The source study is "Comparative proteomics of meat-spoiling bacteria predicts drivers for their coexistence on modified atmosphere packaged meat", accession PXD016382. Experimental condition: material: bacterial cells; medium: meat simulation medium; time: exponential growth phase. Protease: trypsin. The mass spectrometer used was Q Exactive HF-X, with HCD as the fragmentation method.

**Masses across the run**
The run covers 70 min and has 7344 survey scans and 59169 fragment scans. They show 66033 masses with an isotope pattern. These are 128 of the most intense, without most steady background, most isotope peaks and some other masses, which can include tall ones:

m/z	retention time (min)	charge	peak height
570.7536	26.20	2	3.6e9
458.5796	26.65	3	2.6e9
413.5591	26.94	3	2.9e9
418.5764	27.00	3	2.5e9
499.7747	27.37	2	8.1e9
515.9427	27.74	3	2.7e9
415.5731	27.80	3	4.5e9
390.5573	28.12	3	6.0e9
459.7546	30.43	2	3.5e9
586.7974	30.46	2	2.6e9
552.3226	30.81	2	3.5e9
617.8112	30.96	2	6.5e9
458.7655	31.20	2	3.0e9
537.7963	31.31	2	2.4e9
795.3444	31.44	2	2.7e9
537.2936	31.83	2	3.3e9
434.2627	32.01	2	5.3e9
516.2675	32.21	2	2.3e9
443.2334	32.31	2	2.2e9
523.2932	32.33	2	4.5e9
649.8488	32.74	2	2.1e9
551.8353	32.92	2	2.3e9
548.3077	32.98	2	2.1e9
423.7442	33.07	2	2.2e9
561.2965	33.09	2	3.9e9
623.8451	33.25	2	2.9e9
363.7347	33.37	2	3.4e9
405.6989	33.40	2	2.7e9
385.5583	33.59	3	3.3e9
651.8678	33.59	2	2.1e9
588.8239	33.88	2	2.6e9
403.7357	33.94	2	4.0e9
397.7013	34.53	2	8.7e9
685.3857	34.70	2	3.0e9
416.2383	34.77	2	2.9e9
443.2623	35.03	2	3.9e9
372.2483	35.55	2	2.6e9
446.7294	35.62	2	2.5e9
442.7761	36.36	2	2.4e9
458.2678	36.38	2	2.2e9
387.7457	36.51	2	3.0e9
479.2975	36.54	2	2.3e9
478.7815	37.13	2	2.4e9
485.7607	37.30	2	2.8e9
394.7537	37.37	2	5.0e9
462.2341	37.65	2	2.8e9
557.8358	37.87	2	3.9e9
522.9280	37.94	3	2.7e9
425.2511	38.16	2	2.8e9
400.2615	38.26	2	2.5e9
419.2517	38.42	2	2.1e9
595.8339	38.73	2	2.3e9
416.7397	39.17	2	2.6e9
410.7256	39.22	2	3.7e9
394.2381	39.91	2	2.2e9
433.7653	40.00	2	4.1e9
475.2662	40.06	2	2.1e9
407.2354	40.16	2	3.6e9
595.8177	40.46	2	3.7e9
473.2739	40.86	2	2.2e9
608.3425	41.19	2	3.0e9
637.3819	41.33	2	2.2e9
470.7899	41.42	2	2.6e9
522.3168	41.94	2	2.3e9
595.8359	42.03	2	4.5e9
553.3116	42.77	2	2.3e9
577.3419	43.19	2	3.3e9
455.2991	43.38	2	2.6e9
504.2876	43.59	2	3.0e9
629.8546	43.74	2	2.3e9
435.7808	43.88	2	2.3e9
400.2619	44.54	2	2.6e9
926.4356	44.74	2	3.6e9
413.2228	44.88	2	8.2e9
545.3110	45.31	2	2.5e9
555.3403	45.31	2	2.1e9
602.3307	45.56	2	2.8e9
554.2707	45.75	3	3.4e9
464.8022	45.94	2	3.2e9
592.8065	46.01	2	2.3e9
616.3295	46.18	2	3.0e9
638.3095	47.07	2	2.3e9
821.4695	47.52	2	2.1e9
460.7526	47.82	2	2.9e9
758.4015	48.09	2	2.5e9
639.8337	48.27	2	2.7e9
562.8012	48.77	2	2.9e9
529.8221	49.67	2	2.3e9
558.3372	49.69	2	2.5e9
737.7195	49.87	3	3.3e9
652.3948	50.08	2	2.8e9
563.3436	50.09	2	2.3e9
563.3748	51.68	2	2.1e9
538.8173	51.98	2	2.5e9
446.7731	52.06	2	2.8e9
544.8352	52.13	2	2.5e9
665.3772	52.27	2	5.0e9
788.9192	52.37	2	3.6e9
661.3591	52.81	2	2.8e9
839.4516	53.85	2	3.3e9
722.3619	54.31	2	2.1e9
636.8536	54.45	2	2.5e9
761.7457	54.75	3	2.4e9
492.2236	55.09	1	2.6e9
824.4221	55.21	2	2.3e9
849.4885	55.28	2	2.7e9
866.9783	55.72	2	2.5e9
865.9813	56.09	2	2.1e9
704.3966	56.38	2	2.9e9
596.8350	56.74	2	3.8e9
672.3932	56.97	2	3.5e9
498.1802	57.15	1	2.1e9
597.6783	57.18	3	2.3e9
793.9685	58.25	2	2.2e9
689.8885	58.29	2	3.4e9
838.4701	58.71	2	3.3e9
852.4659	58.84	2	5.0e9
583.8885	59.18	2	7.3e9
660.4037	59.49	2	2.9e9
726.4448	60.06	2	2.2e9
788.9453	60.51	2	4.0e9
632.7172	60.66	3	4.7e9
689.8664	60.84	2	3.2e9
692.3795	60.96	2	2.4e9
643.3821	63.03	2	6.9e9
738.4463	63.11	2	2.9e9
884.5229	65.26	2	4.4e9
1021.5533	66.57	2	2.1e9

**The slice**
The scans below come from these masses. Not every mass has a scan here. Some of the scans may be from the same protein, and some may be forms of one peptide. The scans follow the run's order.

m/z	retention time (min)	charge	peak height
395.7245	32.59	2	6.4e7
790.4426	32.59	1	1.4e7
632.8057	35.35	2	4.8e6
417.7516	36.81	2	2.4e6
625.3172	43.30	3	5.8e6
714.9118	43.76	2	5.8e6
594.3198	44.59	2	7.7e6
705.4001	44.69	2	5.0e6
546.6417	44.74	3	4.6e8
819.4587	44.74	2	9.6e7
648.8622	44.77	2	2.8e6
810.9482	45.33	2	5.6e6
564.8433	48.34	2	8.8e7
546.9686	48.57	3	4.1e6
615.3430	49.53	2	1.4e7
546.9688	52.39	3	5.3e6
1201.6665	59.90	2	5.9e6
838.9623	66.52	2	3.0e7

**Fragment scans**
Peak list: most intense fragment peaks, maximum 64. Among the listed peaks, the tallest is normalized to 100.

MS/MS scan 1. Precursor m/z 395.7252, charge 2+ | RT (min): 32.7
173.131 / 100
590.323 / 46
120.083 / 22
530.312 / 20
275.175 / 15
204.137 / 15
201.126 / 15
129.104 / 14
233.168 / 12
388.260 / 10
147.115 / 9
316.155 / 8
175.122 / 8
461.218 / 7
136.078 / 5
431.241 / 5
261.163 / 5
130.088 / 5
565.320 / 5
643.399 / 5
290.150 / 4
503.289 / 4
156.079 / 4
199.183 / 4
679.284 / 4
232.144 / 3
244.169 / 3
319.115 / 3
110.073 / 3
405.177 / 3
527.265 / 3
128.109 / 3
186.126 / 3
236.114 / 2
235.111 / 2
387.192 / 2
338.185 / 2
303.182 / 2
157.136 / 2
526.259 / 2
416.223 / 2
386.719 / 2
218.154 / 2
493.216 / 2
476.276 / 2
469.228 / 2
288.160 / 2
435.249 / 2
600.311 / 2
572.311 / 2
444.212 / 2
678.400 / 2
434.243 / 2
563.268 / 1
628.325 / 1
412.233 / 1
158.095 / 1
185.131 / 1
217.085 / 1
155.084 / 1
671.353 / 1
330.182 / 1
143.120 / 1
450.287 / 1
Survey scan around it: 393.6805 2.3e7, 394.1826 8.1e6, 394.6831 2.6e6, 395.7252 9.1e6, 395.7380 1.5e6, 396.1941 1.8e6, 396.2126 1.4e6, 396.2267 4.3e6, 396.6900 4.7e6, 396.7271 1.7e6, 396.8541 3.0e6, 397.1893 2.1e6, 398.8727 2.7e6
Peak identities: y1-H2O 129.104 | y1-NH3 130.088 | y1 147.115 | int. IA-CO 157.136 | a2 173.131 | int. IA 185.131 | y2-H2O 186.126 | b2 201.126 | y2 204.137 | y3 275.175 | b3 288.160 | int. LSD 316.155 | precursor-H2O^2 386.719 | int. SDIA 387.192 | y4 388.260 | y5 503.289 | y6-H2O 572.311 | y6 590.323
Best candidate: SLSDIAGK 0.99
Protein: 5'-methylthioadenosine/S-adenosylhomocysteine nucleosidase (mtnN, A0A1D2L038)

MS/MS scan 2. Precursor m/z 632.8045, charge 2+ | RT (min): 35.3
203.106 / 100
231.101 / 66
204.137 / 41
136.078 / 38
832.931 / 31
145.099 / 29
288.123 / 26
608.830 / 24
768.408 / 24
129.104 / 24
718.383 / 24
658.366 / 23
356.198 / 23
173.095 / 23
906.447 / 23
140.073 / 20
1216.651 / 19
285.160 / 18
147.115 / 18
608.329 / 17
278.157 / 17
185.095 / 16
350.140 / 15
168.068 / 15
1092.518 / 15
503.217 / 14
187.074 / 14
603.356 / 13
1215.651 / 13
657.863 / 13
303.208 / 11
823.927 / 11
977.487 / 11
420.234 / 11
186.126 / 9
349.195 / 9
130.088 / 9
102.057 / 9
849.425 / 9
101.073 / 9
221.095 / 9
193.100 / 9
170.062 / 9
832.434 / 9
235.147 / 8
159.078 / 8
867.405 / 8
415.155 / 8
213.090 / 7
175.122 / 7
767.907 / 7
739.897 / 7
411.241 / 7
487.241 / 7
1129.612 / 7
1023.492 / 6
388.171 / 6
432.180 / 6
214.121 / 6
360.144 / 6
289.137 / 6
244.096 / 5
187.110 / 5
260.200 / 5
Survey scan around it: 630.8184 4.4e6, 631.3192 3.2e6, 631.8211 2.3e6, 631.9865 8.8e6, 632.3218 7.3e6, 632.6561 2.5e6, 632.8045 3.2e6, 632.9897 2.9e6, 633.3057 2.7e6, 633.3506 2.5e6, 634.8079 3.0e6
Peak identities: E immonium 102.057 | a2 145.099 | b2 173.095 | y1 175.122 | b3 288.123 | y5 603.356 | y6 718.383 | y7 849.425 | y8 906.447 | y9 977.487 | y10 1092.518
Best candidate: TADAGMN[+0.9840]SEVIR 0.99
Protein: Bifunctional protein FolD (folD, A0A1D2L758)

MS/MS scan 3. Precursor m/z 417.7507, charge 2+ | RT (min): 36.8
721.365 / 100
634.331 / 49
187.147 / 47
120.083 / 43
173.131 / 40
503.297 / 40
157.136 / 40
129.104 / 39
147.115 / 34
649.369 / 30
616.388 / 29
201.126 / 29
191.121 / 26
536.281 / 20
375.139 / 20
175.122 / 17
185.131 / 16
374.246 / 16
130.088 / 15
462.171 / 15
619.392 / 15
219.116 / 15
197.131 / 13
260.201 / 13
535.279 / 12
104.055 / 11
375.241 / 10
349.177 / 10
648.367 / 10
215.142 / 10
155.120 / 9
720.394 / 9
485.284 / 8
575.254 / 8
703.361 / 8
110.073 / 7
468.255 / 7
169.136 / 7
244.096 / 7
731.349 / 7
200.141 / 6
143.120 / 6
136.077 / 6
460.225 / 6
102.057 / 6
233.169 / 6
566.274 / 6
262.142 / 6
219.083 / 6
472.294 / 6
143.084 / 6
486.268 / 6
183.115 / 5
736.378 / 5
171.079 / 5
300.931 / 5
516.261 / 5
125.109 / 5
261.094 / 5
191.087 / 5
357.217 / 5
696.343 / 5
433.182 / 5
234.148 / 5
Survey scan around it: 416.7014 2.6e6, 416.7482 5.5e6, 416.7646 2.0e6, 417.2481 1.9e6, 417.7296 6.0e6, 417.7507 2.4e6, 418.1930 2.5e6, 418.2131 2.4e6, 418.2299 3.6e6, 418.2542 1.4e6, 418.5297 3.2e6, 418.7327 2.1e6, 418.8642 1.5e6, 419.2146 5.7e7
Peak identities: F immonium 120.083 | y1 175.122 | a2 191.121 | b2 219.116 | y3 375.241 | y4-H2O 485.284 | y4-NH3 486.268 | y4 503.297 | y5 616.388
Best candidate: AFIQTVR 0.90
Protein: N-(5'-phosphoribosyl)anthranilate isomerase (trpF, A0A2X0QW50)

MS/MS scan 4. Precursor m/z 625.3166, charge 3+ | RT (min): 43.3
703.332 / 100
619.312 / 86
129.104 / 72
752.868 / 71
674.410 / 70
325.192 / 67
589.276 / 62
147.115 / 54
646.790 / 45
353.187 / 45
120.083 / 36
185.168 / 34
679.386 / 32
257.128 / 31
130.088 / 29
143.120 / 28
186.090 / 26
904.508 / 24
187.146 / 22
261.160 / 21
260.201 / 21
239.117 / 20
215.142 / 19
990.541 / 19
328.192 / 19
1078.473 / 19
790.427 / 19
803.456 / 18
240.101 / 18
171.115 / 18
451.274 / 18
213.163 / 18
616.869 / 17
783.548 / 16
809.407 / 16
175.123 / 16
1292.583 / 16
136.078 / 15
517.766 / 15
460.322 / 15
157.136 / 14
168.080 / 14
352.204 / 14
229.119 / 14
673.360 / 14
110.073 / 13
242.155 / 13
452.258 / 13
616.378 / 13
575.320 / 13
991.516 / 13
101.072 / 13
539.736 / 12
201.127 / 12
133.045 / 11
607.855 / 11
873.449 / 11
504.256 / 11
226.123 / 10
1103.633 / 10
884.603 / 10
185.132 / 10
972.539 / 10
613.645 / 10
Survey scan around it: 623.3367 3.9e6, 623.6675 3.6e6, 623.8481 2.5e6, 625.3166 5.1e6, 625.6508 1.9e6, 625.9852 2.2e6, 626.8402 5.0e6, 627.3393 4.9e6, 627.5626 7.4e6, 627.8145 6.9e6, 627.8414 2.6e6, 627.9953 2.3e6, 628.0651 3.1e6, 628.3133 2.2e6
Peak identities: a1 101.072 | y1-H2O 129.104 | y1-NH3 130.088 | y1 147.115 | int. AI-CO 157.136 | b2-H2O 168.080 | int. AI 185.132 | int. IV-CO 185.168 | b2 186.090 | int. ID-CO 201.127 | int. IV 213.163 | int. ID 229.119 | b3-H2O 239.117 | b3-NH3 240.101 | int. GAI 242.155 | b3 257.128 | y2 261.160 | int. VID 328.192 | b4-H2O 352.204 | b4-NH3 353.187 | b5-H2O 451.274 | b5-NH3 452.258 | y9^2 539.736 | y10^2 589.276 | precursor-H2O^3 619.312 | y11^2 646.790 | b7-H2O 679.386 | y12^2 703.332 | y13^2 752.868 | y14^2 809.407 | y16^2 873.449 | y9 1078.473 | y11 1292.583
Best candidate: QGAIVIDVGMDRDENNK 0.99
Protein: Bifunctional protein FolD (folD, A0A1D2L758)
Apparently also in the isolation window: NNHTPLITVLK, charge 2, m/z 625.37; its peaks: y2 260.201 | y4 460.322 | y7 783.548 | b7 790.427 | b10 1103.633

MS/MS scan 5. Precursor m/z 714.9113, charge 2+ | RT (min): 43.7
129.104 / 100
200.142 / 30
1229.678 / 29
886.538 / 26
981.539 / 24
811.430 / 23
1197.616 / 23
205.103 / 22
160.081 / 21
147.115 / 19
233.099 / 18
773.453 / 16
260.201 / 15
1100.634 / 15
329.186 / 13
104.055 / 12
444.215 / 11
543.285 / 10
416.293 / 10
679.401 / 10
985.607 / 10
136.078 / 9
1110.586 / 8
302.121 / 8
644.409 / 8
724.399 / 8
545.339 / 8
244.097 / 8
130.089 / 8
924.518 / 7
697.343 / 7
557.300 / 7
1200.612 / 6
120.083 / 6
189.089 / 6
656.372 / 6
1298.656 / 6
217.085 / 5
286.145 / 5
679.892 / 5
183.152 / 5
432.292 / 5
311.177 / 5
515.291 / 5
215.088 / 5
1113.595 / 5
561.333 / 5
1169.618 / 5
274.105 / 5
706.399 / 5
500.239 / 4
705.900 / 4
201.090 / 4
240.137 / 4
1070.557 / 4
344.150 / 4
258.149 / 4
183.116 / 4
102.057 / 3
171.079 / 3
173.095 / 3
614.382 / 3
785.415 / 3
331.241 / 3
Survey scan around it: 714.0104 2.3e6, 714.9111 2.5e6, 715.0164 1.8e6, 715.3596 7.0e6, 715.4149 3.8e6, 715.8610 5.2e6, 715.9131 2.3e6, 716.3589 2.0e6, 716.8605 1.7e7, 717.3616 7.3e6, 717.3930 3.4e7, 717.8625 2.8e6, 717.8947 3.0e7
Peak identities: E immonium 102.057 | y1-H2O 129.104 | y1-NH3 130.089 | y1 147.115 | b2-NH3 183.116 | b2 200.142 | y2 260.201 | int. VEG 286.145 | b3-H2O 311.177 | b3 329.186 | int. EDV 344.150 | y4 416.293 | b4 444.215 | a5 515.291 | b5 543.285 | y5 545.339 | y6 644.409 | b6 656.372 | precursor-H2O^2 705.900 | precursor-NH3^2 706.399 | y7 773.453 | b7 785.415 | y8 886.538 | y9 985.607 | b10 1070.557 | y10 1100.634 | b11 1169.618 | y11 1229.678
Best candidate: AKEDVIEVEGVIK 0.99
Protein: Translation initiation factor IF-1 (infA, A0A1D2KUH5)
Apparently also in the isolation window: MTSEGLSYETALK, charge 2, m/z 715.36; its peaks: b2 233.099 | y3 331.241 | y4 432.292 | y5 561.333 | y6 724.399 | y7 811.430 | y8 924.518 | y9 981.539 | y10 1110.586 | y11 1197.616

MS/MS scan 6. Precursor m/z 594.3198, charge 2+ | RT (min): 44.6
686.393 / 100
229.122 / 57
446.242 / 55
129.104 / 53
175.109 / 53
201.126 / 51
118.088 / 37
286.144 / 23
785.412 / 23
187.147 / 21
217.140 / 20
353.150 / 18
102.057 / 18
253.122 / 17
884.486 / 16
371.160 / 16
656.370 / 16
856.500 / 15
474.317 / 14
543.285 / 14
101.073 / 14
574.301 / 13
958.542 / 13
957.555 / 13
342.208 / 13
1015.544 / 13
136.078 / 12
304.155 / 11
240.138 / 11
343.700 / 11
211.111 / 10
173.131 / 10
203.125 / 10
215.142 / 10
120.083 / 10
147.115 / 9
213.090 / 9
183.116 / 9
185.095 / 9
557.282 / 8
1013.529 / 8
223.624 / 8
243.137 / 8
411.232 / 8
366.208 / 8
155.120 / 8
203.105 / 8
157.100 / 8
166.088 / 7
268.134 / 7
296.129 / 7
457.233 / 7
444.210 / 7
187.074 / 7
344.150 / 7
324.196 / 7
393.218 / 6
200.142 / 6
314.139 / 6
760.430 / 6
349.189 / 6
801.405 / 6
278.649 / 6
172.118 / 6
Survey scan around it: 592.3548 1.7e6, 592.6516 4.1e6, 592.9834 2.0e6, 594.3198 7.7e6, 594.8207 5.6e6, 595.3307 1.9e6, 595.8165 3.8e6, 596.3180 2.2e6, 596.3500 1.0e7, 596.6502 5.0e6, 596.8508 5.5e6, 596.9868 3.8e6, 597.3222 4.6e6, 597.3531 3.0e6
Against scan 5, the neutral mass is about 241.18 Da lighter. Shared peaks include that scan's b2, b4, b5, b6 and b7. Moved by the same mass: scan 5's y4 to 175.109 (y2 here), y5 to 304.155 (y3 here).
Peak identities: E immonium 102.057 | y1 118.088 | y2-H2O 157.100 | y2 175.109 | b2-NH3 183.116 | b2 200.142 | y3-H2O 286.144 | y3 304.155 | int. VIE-H2O 324.196 | int. VIE 342.208 | int. EDV 344.150 | b4 444.210 | int. EDVI 457.233 | b5 543.285 | b6 656.370 | b7 785.412 | b8 884.486 | b9 1013.529
Best candidate: AKEDVIEVEGV 0.99
Protein: Translation initiation factor IF-1 (infA, A0A1D2KUH5)

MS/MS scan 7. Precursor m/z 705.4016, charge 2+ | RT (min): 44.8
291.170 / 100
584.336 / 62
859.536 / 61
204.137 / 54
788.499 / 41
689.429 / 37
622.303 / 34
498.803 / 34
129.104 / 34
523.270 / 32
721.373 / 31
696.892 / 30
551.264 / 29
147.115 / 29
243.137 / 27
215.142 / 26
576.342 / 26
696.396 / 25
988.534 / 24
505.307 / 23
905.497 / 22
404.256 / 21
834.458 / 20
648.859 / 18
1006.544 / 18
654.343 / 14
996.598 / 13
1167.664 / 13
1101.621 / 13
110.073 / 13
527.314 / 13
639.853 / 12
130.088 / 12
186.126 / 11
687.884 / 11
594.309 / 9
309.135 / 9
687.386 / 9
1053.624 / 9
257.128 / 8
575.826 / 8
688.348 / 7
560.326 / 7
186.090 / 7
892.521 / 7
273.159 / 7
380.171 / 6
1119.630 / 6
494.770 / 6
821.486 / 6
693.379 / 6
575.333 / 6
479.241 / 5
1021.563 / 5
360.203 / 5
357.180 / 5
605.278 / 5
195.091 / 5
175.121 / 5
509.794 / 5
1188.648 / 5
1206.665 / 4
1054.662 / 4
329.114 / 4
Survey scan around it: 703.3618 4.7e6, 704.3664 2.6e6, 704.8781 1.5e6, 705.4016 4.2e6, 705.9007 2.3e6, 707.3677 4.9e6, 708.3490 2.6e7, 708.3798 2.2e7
Peak identities: H immonium 110.073 | y1-H2O 129.104 | y1-NH3 130.088 | y1 147.115 | y2-H2O 186.126 | int. GH 195.091 | y2 204.137 | a2 215.142 | b2 243.137 | y3-H2O 273.159 | y3 291.170 | int. NGH 309.135 | b3 357.180 | int. NGHA 380.171 | y4 404.256 | b10-H2O^2 494.770 | y10^2 498.803 | y5 505.307 | a5 523.270 | y11^2 527.314 | b5 551.264 | y12-H2O^2 575.333 | y12-NH3^2 575.826 | y6 576.342 | y12^2 584.336 | a6 594.309 | b6-NH3 605.278 | b6 622.303 | y13-H2O^2 639.853 | y13^2 648.859 | y7 689.429 | a7 693.379 | precursor-H2O^2 696.396 | precursor-NH3^2 696.892 | b7 721.373 | y8 788.499 | b8 834.458 | y9 859.536 | b9 905.497 | b10-H2O 988.534 | y10 996.598 | b10 1006.544 | y11 1053.624 | b11-H2O 1101.621 | b11 1119.630 | y12 1167.664 | b12-H2O 1188.648 | b12 1206.665
Best candidate: LENGHAVLATISGK 0.99
Protein: Translation initiation factor IF-1 (infA, A0A1D2KUH5)

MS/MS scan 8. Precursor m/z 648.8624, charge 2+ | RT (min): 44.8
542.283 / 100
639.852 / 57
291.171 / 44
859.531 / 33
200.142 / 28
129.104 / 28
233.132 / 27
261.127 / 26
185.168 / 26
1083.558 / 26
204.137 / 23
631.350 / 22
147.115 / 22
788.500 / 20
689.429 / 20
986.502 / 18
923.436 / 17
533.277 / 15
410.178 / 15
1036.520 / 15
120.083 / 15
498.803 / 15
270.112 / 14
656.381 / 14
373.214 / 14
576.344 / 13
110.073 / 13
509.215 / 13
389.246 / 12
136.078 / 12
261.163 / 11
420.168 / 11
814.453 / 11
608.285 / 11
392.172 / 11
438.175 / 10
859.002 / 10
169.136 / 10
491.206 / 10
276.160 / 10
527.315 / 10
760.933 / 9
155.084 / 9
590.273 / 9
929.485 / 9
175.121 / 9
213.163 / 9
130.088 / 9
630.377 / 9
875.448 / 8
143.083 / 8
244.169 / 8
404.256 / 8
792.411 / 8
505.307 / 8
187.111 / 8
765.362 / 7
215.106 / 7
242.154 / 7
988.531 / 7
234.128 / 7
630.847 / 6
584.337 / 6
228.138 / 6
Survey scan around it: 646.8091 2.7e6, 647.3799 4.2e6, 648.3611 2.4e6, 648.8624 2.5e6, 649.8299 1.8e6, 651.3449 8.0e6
Relative to scan 7, the neutral mass is about 113.08 Da lighter. Shared peaks include scan 7's y5, y6, y7, y8, y9, y10^2, y11^2 and y12^2. Shifted by that mass: scan 7's b5 to 438.175 (b4 here), b6 to 509.215 (b5 here), b7 to 608.285 (b6 here), b9 to 792.411 (b8 here).
Peak identities: H immonium 110.073 | y1-H2O 129.104 | y1-NH3 130.088 | y1 147.115 | y2-NH3 187.111 | y2 204.137 | y3 291.171 | int. ATIS 373.214 | y4 404.256 | b4-H2O 420.168 | b4 438.175 | b5-H2O 491.206 | y10^2 498.803 | y5 505.307 | b5 509.215 | y11^2 527.315 | y6 576.344 | y12^2 584.337 | b6-H2O 590.273 | b6 608.285 | precursor-H2O^2 639.852 | y7 689.429 | y8 788.500 | b8 792.411 | y9 859.531 | b9-H2O 875.448 | b10-H2O 988.531
Best candidate: ENGHAVLATISGK 0.99
Protein: Translation initiation factor IF-1 (infA, A0A1D2KUH5)

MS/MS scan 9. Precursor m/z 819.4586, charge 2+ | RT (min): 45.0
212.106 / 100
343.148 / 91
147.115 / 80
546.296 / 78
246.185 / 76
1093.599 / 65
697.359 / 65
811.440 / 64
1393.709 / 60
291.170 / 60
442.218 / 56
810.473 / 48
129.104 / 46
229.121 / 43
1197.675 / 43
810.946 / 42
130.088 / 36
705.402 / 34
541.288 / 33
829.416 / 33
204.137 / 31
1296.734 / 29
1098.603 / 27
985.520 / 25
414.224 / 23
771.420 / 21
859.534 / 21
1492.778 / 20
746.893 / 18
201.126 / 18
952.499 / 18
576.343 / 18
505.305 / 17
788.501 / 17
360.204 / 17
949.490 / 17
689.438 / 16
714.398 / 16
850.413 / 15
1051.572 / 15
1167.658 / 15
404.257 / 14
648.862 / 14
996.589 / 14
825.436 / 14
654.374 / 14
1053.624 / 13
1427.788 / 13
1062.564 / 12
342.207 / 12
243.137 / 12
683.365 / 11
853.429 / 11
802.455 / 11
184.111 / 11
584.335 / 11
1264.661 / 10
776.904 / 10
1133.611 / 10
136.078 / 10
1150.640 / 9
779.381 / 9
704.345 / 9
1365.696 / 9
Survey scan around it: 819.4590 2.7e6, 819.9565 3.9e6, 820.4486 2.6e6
Compared with scan 7, this peptide measures about 228.11 Da heavier. Recurring here: scan 7's y6, y8, y9, y10, y11, y12, y12^2 and y13^2. Shifted by that mass: that scan's b5 to 779.381 (b7 here), b6 to 850.413 (b8 here), b7 to 949.490 (b9 here), b8 to 1062.564 (b10 here), b9 to 1133.611 (b11 here).
Peak identities: y1-H2O 129.104 | y1-NH3 130.088 | y1 147.115 | a2 201.126 | y2 204.137 | b2 229.121 | y3 291.170 | b3 342.207 | y4 404.257 | y5 505.305 | y6 576.343 | y12^2 584.335 | y13^2 648.862 | y14^2 705.402 | b7 779.381 | y8 788.501 | precursor-NH3^2 810.946 | b8 850.413 | y9 859.534 | b9 949.490 | y10 996.589 | y11 1053.624 | b10 1062.564 | b11 1133.611 | y12-NH3 1150.640 | y12 1167.658
Best candidate: VELENGHAVLATISGK 0.99
Protein: Translation initiation factor IF-1 (infA, A0A1D2KUH5)

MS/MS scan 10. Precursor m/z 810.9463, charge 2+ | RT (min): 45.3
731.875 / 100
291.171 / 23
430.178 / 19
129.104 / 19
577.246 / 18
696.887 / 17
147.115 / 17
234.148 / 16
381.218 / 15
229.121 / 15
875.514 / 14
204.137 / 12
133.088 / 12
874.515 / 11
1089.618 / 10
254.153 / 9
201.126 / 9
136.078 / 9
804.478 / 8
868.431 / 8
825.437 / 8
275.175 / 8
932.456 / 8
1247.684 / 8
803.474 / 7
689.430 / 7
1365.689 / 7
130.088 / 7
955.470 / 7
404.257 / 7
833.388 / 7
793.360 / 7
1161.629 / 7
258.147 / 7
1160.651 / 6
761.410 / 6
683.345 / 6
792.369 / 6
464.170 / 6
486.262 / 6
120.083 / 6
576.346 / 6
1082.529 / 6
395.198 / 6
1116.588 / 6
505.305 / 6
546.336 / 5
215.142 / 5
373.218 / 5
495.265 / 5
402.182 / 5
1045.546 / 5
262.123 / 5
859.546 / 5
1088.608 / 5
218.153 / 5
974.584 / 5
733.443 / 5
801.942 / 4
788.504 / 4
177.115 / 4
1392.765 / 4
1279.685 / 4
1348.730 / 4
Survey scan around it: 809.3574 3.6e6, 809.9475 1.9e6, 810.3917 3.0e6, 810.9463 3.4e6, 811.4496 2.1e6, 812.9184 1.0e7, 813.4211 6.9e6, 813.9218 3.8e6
Relative to scan 9, this peptide measures about 17.02 Da lighter. Recurring here: that scan's b2, y1, y2, y3, y4, y5, y6 and y8. Moved by the same mass, divided by the ion's charge: that scan's b8 to 833.388, b9 to 932.456, b10 to 1045.546, b11 to 1116.588, y14^2 to 696.887.
Peak identities: y1-H2O 129.104 | y1-NH3 130.088 | y1 147.115 | a2 201.126 | y2 204.137 | b2 229.121 | int. ISG 258.147 | y3 291.171 | y4 404.257 | y5 505.305 | y6 576.346 | y7 689.430 | y14^2 696.887 | y15^2 761.410 | y8 788.504 | precursor-H2O^2 801.942 | b8 833.388 | b9 932.456 | b10 1045.546 | b11 1116.588 | y13 1279.685 | y14 1392.765
Best candidate: VELEN[-17.0265]GHAVLATISGK 0.70
Protein: Translation initiation factor IF-1 (infA, A0A1D2KUH5), if the peptide is right

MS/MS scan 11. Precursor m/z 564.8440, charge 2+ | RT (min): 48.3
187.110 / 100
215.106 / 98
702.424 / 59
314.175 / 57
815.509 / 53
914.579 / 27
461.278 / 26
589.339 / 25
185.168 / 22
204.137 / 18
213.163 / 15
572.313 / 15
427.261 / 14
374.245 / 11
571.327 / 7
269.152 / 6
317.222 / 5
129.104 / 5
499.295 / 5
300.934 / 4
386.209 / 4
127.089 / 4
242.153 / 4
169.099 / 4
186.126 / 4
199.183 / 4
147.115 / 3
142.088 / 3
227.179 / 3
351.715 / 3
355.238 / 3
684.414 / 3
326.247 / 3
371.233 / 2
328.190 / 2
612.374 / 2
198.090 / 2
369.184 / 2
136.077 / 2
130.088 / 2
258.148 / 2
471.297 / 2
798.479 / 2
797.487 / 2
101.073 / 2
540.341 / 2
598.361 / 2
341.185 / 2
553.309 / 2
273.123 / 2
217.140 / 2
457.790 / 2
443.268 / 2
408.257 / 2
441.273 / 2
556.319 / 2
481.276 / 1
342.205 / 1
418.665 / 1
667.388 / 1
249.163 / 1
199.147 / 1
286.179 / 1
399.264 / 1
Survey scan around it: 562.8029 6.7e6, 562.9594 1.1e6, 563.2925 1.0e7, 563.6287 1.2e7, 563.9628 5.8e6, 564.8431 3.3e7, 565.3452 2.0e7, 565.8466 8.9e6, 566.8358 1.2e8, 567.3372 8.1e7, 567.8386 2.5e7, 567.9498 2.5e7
Peak identities: Q immonium 101.073 | y1-H2O 129.104 | y1-NH3 130.088 | y1 147.115 | int. VL-CO 185.168 | y2-H2O 186.126 | a2 187.110 | int. VV 199.147 | int. LL-CO 199.183 | y2 204.137 | int. VL 213.163 | b2 215.106 | int. LL 227.179 | int. LQ 242.153 | int. SGI 258.148 | int. QSG 273.123 | a3 286.179 | b3 314.175 | y3 317.222 | int. VLL 326.247 | y7^2 351.715 | int. LLQ 355.238 | y4 374.245 | int. LQSG 386.209 | a4 399.264 | y8^2 408.257 | b4 427.261 | y5-H2O 443.268 | y9^2 457.790 | y5 461.278 | b5 540.341 | y6-H2O 571.327 | y6-NH3 572.313 | y6 589.339 | y7-H2O 684.414 | y7 702.424 | y8-NH3 798.479 | y8 815.509 | y9 914.579
Best candidate: DVVLLQSGIGK 0.99
Protein: 5'-methylthioadenosine/S-adenosylhomocysteine nucleosidase (mtnN, A0A1D2L038)

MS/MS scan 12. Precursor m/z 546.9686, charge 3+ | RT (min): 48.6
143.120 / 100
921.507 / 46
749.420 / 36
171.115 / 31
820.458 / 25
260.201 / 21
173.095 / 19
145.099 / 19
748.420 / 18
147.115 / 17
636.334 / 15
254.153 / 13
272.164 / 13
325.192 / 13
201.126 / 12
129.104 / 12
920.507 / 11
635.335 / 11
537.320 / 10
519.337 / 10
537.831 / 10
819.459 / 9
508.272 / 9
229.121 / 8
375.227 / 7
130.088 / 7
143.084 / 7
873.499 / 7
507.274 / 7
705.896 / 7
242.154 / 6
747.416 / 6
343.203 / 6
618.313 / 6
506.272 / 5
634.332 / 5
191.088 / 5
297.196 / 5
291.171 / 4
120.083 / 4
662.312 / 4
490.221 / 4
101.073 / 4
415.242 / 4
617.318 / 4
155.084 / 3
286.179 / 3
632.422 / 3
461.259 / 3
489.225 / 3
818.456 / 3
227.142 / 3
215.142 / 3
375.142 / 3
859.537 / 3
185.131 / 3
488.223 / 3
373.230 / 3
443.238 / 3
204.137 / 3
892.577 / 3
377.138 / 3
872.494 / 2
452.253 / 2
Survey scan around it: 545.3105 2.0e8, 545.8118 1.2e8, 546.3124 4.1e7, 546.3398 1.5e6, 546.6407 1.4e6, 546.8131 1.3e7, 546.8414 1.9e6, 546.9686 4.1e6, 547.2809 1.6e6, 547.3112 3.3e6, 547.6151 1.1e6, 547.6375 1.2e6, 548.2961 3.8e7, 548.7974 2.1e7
Against scan 9, the neutral mass is about 0.98 Da heavier. Recurring here: that scan's b2, y1, y2, y3 and y9. Moved by the same mass, divided by the ion's charge: that scan's y14^2 to 705.896.
Peak identities: y1-H2O 129.104 | y1-NH3 130.088 | y1 147.115 | a2 201.126 | y2 204.137 | b2 229.121 | y3 291.171 | y14^2 705.896 | y9 859.537
Best candidate: VELEN[+0.9840]GHAVLATISGK 0.65
Protein: Translation initiation factor IF-1 (infA, A0A1D2KUH5), if the peptide is right

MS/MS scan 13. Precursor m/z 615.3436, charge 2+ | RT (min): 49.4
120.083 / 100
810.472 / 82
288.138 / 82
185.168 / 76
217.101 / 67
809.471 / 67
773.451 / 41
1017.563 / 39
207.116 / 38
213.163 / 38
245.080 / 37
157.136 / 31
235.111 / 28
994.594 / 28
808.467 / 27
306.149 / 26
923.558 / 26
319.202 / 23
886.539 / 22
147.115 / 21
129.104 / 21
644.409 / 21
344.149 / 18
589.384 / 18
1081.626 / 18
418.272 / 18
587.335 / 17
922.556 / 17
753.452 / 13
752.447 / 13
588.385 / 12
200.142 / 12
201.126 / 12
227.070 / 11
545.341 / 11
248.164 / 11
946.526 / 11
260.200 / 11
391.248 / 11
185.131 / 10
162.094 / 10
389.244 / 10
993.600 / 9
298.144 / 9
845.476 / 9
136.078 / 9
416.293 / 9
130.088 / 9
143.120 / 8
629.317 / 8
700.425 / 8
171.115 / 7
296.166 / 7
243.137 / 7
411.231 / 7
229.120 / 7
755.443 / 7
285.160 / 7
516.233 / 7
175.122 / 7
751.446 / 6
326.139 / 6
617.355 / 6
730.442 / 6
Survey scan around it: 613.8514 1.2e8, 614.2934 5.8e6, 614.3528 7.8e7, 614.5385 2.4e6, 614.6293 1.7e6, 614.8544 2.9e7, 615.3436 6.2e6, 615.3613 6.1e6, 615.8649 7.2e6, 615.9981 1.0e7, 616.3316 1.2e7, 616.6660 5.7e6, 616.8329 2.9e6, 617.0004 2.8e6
Against scan 5, the neutral mass is about 199.14 Da lighter. Recurring here: scan 5's y1, y2, y4, y5, y6, y7 and y8. Shifted by that mass: that scan's b4 to 245.080 (b2 here), b5 to 344.149 (b3 here).
Peak identities: y1-H2O 129.104 | y1-NH3 130.088 | y1 147.115 | b2-H2O 227.070 | b2 245.080 | y2 260.200 | b3-H2O 326.139 | b3 344.149 | y4 416.293 | y5 545.341 | y6 644.409 | y7-H2O 755.443 | y7 773.451 | y8 886.539
Best candidate: EDVIEVEGVIK 0.99
Protein: Translation initiation factor IF-1 (infA, A0A1D2KUH5)
Apparently also in the isolation window: FSAIGYGIVATK, charge 2, m/z 613.85; its peaks: b2 235.111 | y2 248.164 | b3 306.149 | y3 319.202 | y4 418.272 | y7 751.446 | y8 808.467

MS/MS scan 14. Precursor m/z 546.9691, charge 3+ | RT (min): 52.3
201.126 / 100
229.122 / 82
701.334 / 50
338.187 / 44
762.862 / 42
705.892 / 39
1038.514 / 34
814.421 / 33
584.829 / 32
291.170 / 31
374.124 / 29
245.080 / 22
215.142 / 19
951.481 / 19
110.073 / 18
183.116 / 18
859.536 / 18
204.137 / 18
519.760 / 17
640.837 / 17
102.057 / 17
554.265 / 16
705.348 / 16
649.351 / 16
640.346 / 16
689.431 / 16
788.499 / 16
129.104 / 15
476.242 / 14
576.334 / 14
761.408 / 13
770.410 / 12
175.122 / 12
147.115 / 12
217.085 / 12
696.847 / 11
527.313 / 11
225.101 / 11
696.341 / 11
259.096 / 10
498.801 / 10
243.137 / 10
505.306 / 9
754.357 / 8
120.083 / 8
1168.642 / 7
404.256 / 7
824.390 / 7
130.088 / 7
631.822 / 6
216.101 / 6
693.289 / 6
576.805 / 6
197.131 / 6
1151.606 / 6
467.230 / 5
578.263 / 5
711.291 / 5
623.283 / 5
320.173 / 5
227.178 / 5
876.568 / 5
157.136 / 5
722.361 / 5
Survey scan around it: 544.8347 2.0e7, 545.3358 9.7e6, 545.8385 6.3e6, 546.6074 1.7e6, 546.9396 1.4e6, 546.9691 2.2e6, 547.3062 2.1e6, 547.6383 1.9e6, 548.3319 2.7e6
Compared with scan 9, the neutral mass is about 0.98 Da heavier. Recurring here: scan 9's b2, y1, y2, y3, y4, y5, y8 and y9. Shifted by that mass, divided by the ion's charge: scan 9's y12 to 1168.642, y12^2 to 584.829, y13^2 to 649.351, y14^2 to 705.892.
Peak identities: E immonium 102.057 | H immonium 110.073 | y1-H2O 129.104 | y1-NH3 130.088 | y1 147.115 | int. TI-H2O 197.131 | a2 201.126 | y2 204.137 | int. TI 215.142 | int. EN[+0.9840]-CO 217.085 | b2 229.122 | int. EL 243.137 | int. EN[+0.9840] 245.080 | y3 291.170 | y4 404.256 | b9-NH3^2 467.230 | y10^2 498.801 | y5 505.306 | y11^2 527.313 | y12^2 584.829 | y13-H2O^2 640.346 | y13-NH3^2 640.837 | y13^2 649.351 | y7 689.431 | y14^2 705.892 | y15-H2O^2 761.408 | y15^2 770.410 | y8 788.499 | y9 859.536 | y12 1168.642
Best candidate: VELEN[+0.9840]GHAVLATISGK 0.99
Protein: Translation initiation factor IF-1 (infA, A0A1D2KUH5)

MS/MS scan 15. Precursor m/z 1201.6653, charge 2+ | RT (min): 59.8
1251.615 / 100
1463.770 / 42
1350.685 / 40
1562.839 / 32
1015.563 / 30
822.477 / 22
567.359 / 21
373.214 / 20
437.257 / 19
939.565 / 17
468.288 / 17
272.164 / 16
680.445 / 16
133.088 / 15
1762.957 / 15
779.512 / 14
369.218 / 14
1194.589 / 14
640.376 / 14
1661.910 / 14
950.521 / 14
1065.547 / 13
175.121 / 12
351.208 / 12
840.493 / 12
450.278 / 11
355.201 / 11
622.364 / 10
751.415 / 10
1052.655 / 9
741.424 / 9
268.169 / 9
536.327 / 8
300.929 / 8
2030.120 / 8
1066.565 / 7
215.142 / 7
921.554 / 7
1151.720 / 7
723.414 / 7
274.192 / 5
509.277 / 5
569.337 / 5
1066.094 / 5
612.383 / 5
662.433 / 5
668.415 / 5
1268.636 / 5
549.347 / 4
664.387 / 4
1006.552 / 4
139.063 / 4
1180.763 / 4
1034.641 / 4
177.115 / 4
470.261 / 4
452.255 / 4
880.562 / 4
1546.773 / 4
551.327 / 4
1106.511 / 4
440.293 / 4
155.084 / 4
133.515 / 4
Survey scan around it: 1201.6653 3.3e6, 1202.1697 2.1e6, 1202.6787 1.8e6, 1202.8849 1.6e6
Peak identities: int. PG 155.084 | y1 175.121 | int. IT 215.142 | int. PGL 268.169 | b3 272.164 | y2 274.192 | b4-H2O 355.201 | int. GITP 369.218 | b4 373.214 | y3 437.257 | b5-H2O 452.255 | int. PGLTV 468.288 | b6-H2O 509.277 | y4 536.327 | int. PGLTVV 567.359 | a7 612.383 | b7-H2O 622.364 | b7 640.376 | y5 664.387 | b8-H2O 723.414 | b8 741.424 | y6 751.415 | b9-H2O 822.477 | b9 840.493 | b10-H2O 921.554 | b10 939.565 | y8 950.521 | y19-H2O^2 1006.552 | y19^2 1015.563 | b11-H2O 1034.641 | b11 1052.655 | y9 1065.547 | y20^2 1066.094 | b12 1151.720 | y10 1194.589 | y11 1251.615 | y12 1350.685 | y13 1463.770 | y14 1562.839 | y15 1661.910 | y16 1762.957 | y19 2030.120
Best candidate: TGITPGLTVVLVGEDQASQVYVR 0.99
Protein: Bifunctional protein FolD (folD, A0A1D2L758)

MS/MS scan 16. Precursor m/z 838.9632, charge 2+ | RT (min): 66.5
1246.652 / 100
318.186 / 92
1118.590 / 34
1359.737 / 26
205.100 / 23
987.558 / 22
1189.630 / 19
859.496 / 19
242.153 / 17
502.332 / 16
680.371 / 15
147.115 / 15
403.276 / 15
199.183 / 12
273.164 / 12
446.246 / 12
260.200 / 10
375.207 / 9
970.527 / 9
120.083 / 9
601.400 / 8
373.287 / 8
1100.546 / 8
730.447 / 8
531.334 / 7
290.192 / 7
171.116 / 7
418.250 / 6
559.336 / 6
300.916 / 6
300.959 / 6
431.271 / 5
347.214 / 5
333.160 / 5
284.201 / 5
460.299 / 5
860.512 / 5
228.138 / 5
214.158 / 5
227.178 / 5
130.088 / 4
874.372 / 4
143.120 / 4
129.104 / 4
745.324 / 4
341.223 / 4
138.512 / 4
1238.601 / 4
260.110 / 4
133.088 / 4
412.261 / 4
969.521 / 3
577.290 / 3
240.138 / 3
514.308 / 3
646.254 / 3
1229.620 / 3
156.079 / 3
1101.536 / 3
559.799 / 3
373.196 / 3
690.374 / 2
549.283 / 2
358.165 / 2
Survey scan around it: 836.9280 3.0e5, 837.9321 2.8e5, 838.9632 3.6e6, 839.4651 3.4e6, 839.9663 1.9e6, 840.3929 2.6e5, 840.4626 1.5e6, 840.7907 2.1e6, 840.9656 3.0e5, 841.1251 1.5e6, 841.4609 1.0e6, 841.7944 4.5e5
Peak identities: F immonium 120.083 | y1-H2O 129.104 | y1-NH3 130.088 | int. GI-CO 143.120 | y1 147.115 | int. GI 171.116 | int. II-CO 199.183 | b2 205.100 | int. II 227.178 | int. IGA 242.153 | int. MQ 260.110 | y2 260.200 | int. GII 284.201 | a3 290.192 | b3 318.186 | int. GIIG 341.223 | int. EEV 358.165 | int. IGAM 373.196 | y3 373.287 | a4 403.276 | b4 431.271 | y4 502.332 | a6 531.334 | b6 559.336 | y9^2 559.799 | y5 601.400 | y12^2 680.371 | b7 690.374 | y6 730.447 | y7 859.496 | y8-NH3 970.527 | y8 987.558 | y9 1118.590 | y10 1189.630 | y11-NH3 1229.620 | y11 1246.652 | y12 1359.737
Best candidate: FGIIGAMQEEVELLK 0.99
Protein: 5'-methylthioadenosine/S-adenosylhomocysteine nucleosidase (mtnN, A0A1D2L038)

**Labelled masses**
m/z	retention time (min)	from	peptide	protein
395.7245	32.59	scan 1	SLSDIAGK	mtnN
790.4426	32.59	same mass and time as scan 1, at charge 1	SLSDIAGK	mtnN
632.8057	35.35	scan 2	TADAGMN[+0.9840]SEVIR	folD
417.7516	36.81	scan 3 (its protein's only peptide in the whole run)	AFIQTVR	trpF (rests on one peptide)
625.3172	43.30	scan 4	QGAIVIDVGMDRDENNK	folD
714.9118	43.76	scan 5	AKEDVIEVEGVIK	infA
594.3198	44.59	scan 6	AKEDVIEVEGV	infA
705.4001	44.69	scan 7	LENGHAVLATISGK	infA
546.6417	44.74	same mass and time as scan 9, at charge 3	VELENGHAVLATISGK	infA
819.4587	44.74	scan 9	VELENGHAVLATISGK	infA
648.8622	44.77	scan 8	ENGHAVLATISGK	infA
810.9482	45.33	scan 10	VELEN[-17.0265]GHAVLATISGK (uncertain)	infA, if the peptide is right
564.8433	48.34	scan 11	DVVLLQSGIGK	mtnN
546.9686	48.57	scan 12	VELEN[+0.9840]GHAVLATISGK (uncertain)	infA, if the peptide is right
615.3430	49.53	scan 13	EDVIEVEGVIK	infA
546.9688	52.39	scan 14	VELEN[+0.9840]GHAVLATISGK	infA
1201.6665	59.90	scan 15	TGITPGLTVVLVGEDQASQVYVR	folD
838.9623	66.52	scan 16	FGIIGAMQEEVELLK	mtnN

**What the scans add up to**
- Scans 1, 11 and 16: 3 peptides of 5'-methylthioadenosine/S-adenosylhomocysteine nucleosidase (mtnN, A0A1D2L038). These scans cover residues 3-17, 42-52 and 196-203 of its 232 residues.
- Scans 2, 4 and 15: 3 peptides of Bifunctional protein FolD (folD, A0A1D2L758). These scans cover residues 29-51, 57-68 and 222-238 of its 283 residues.
- Scans 5, 6, 7, 8, 9, 13 and 14: 6 peptides of Translation initiation factor IF-1 (infA, A0A1D2KUH5). These scans cover residues 2-14 and 24-39 of its 72 residues. Scans 10 and 12 may belong here too.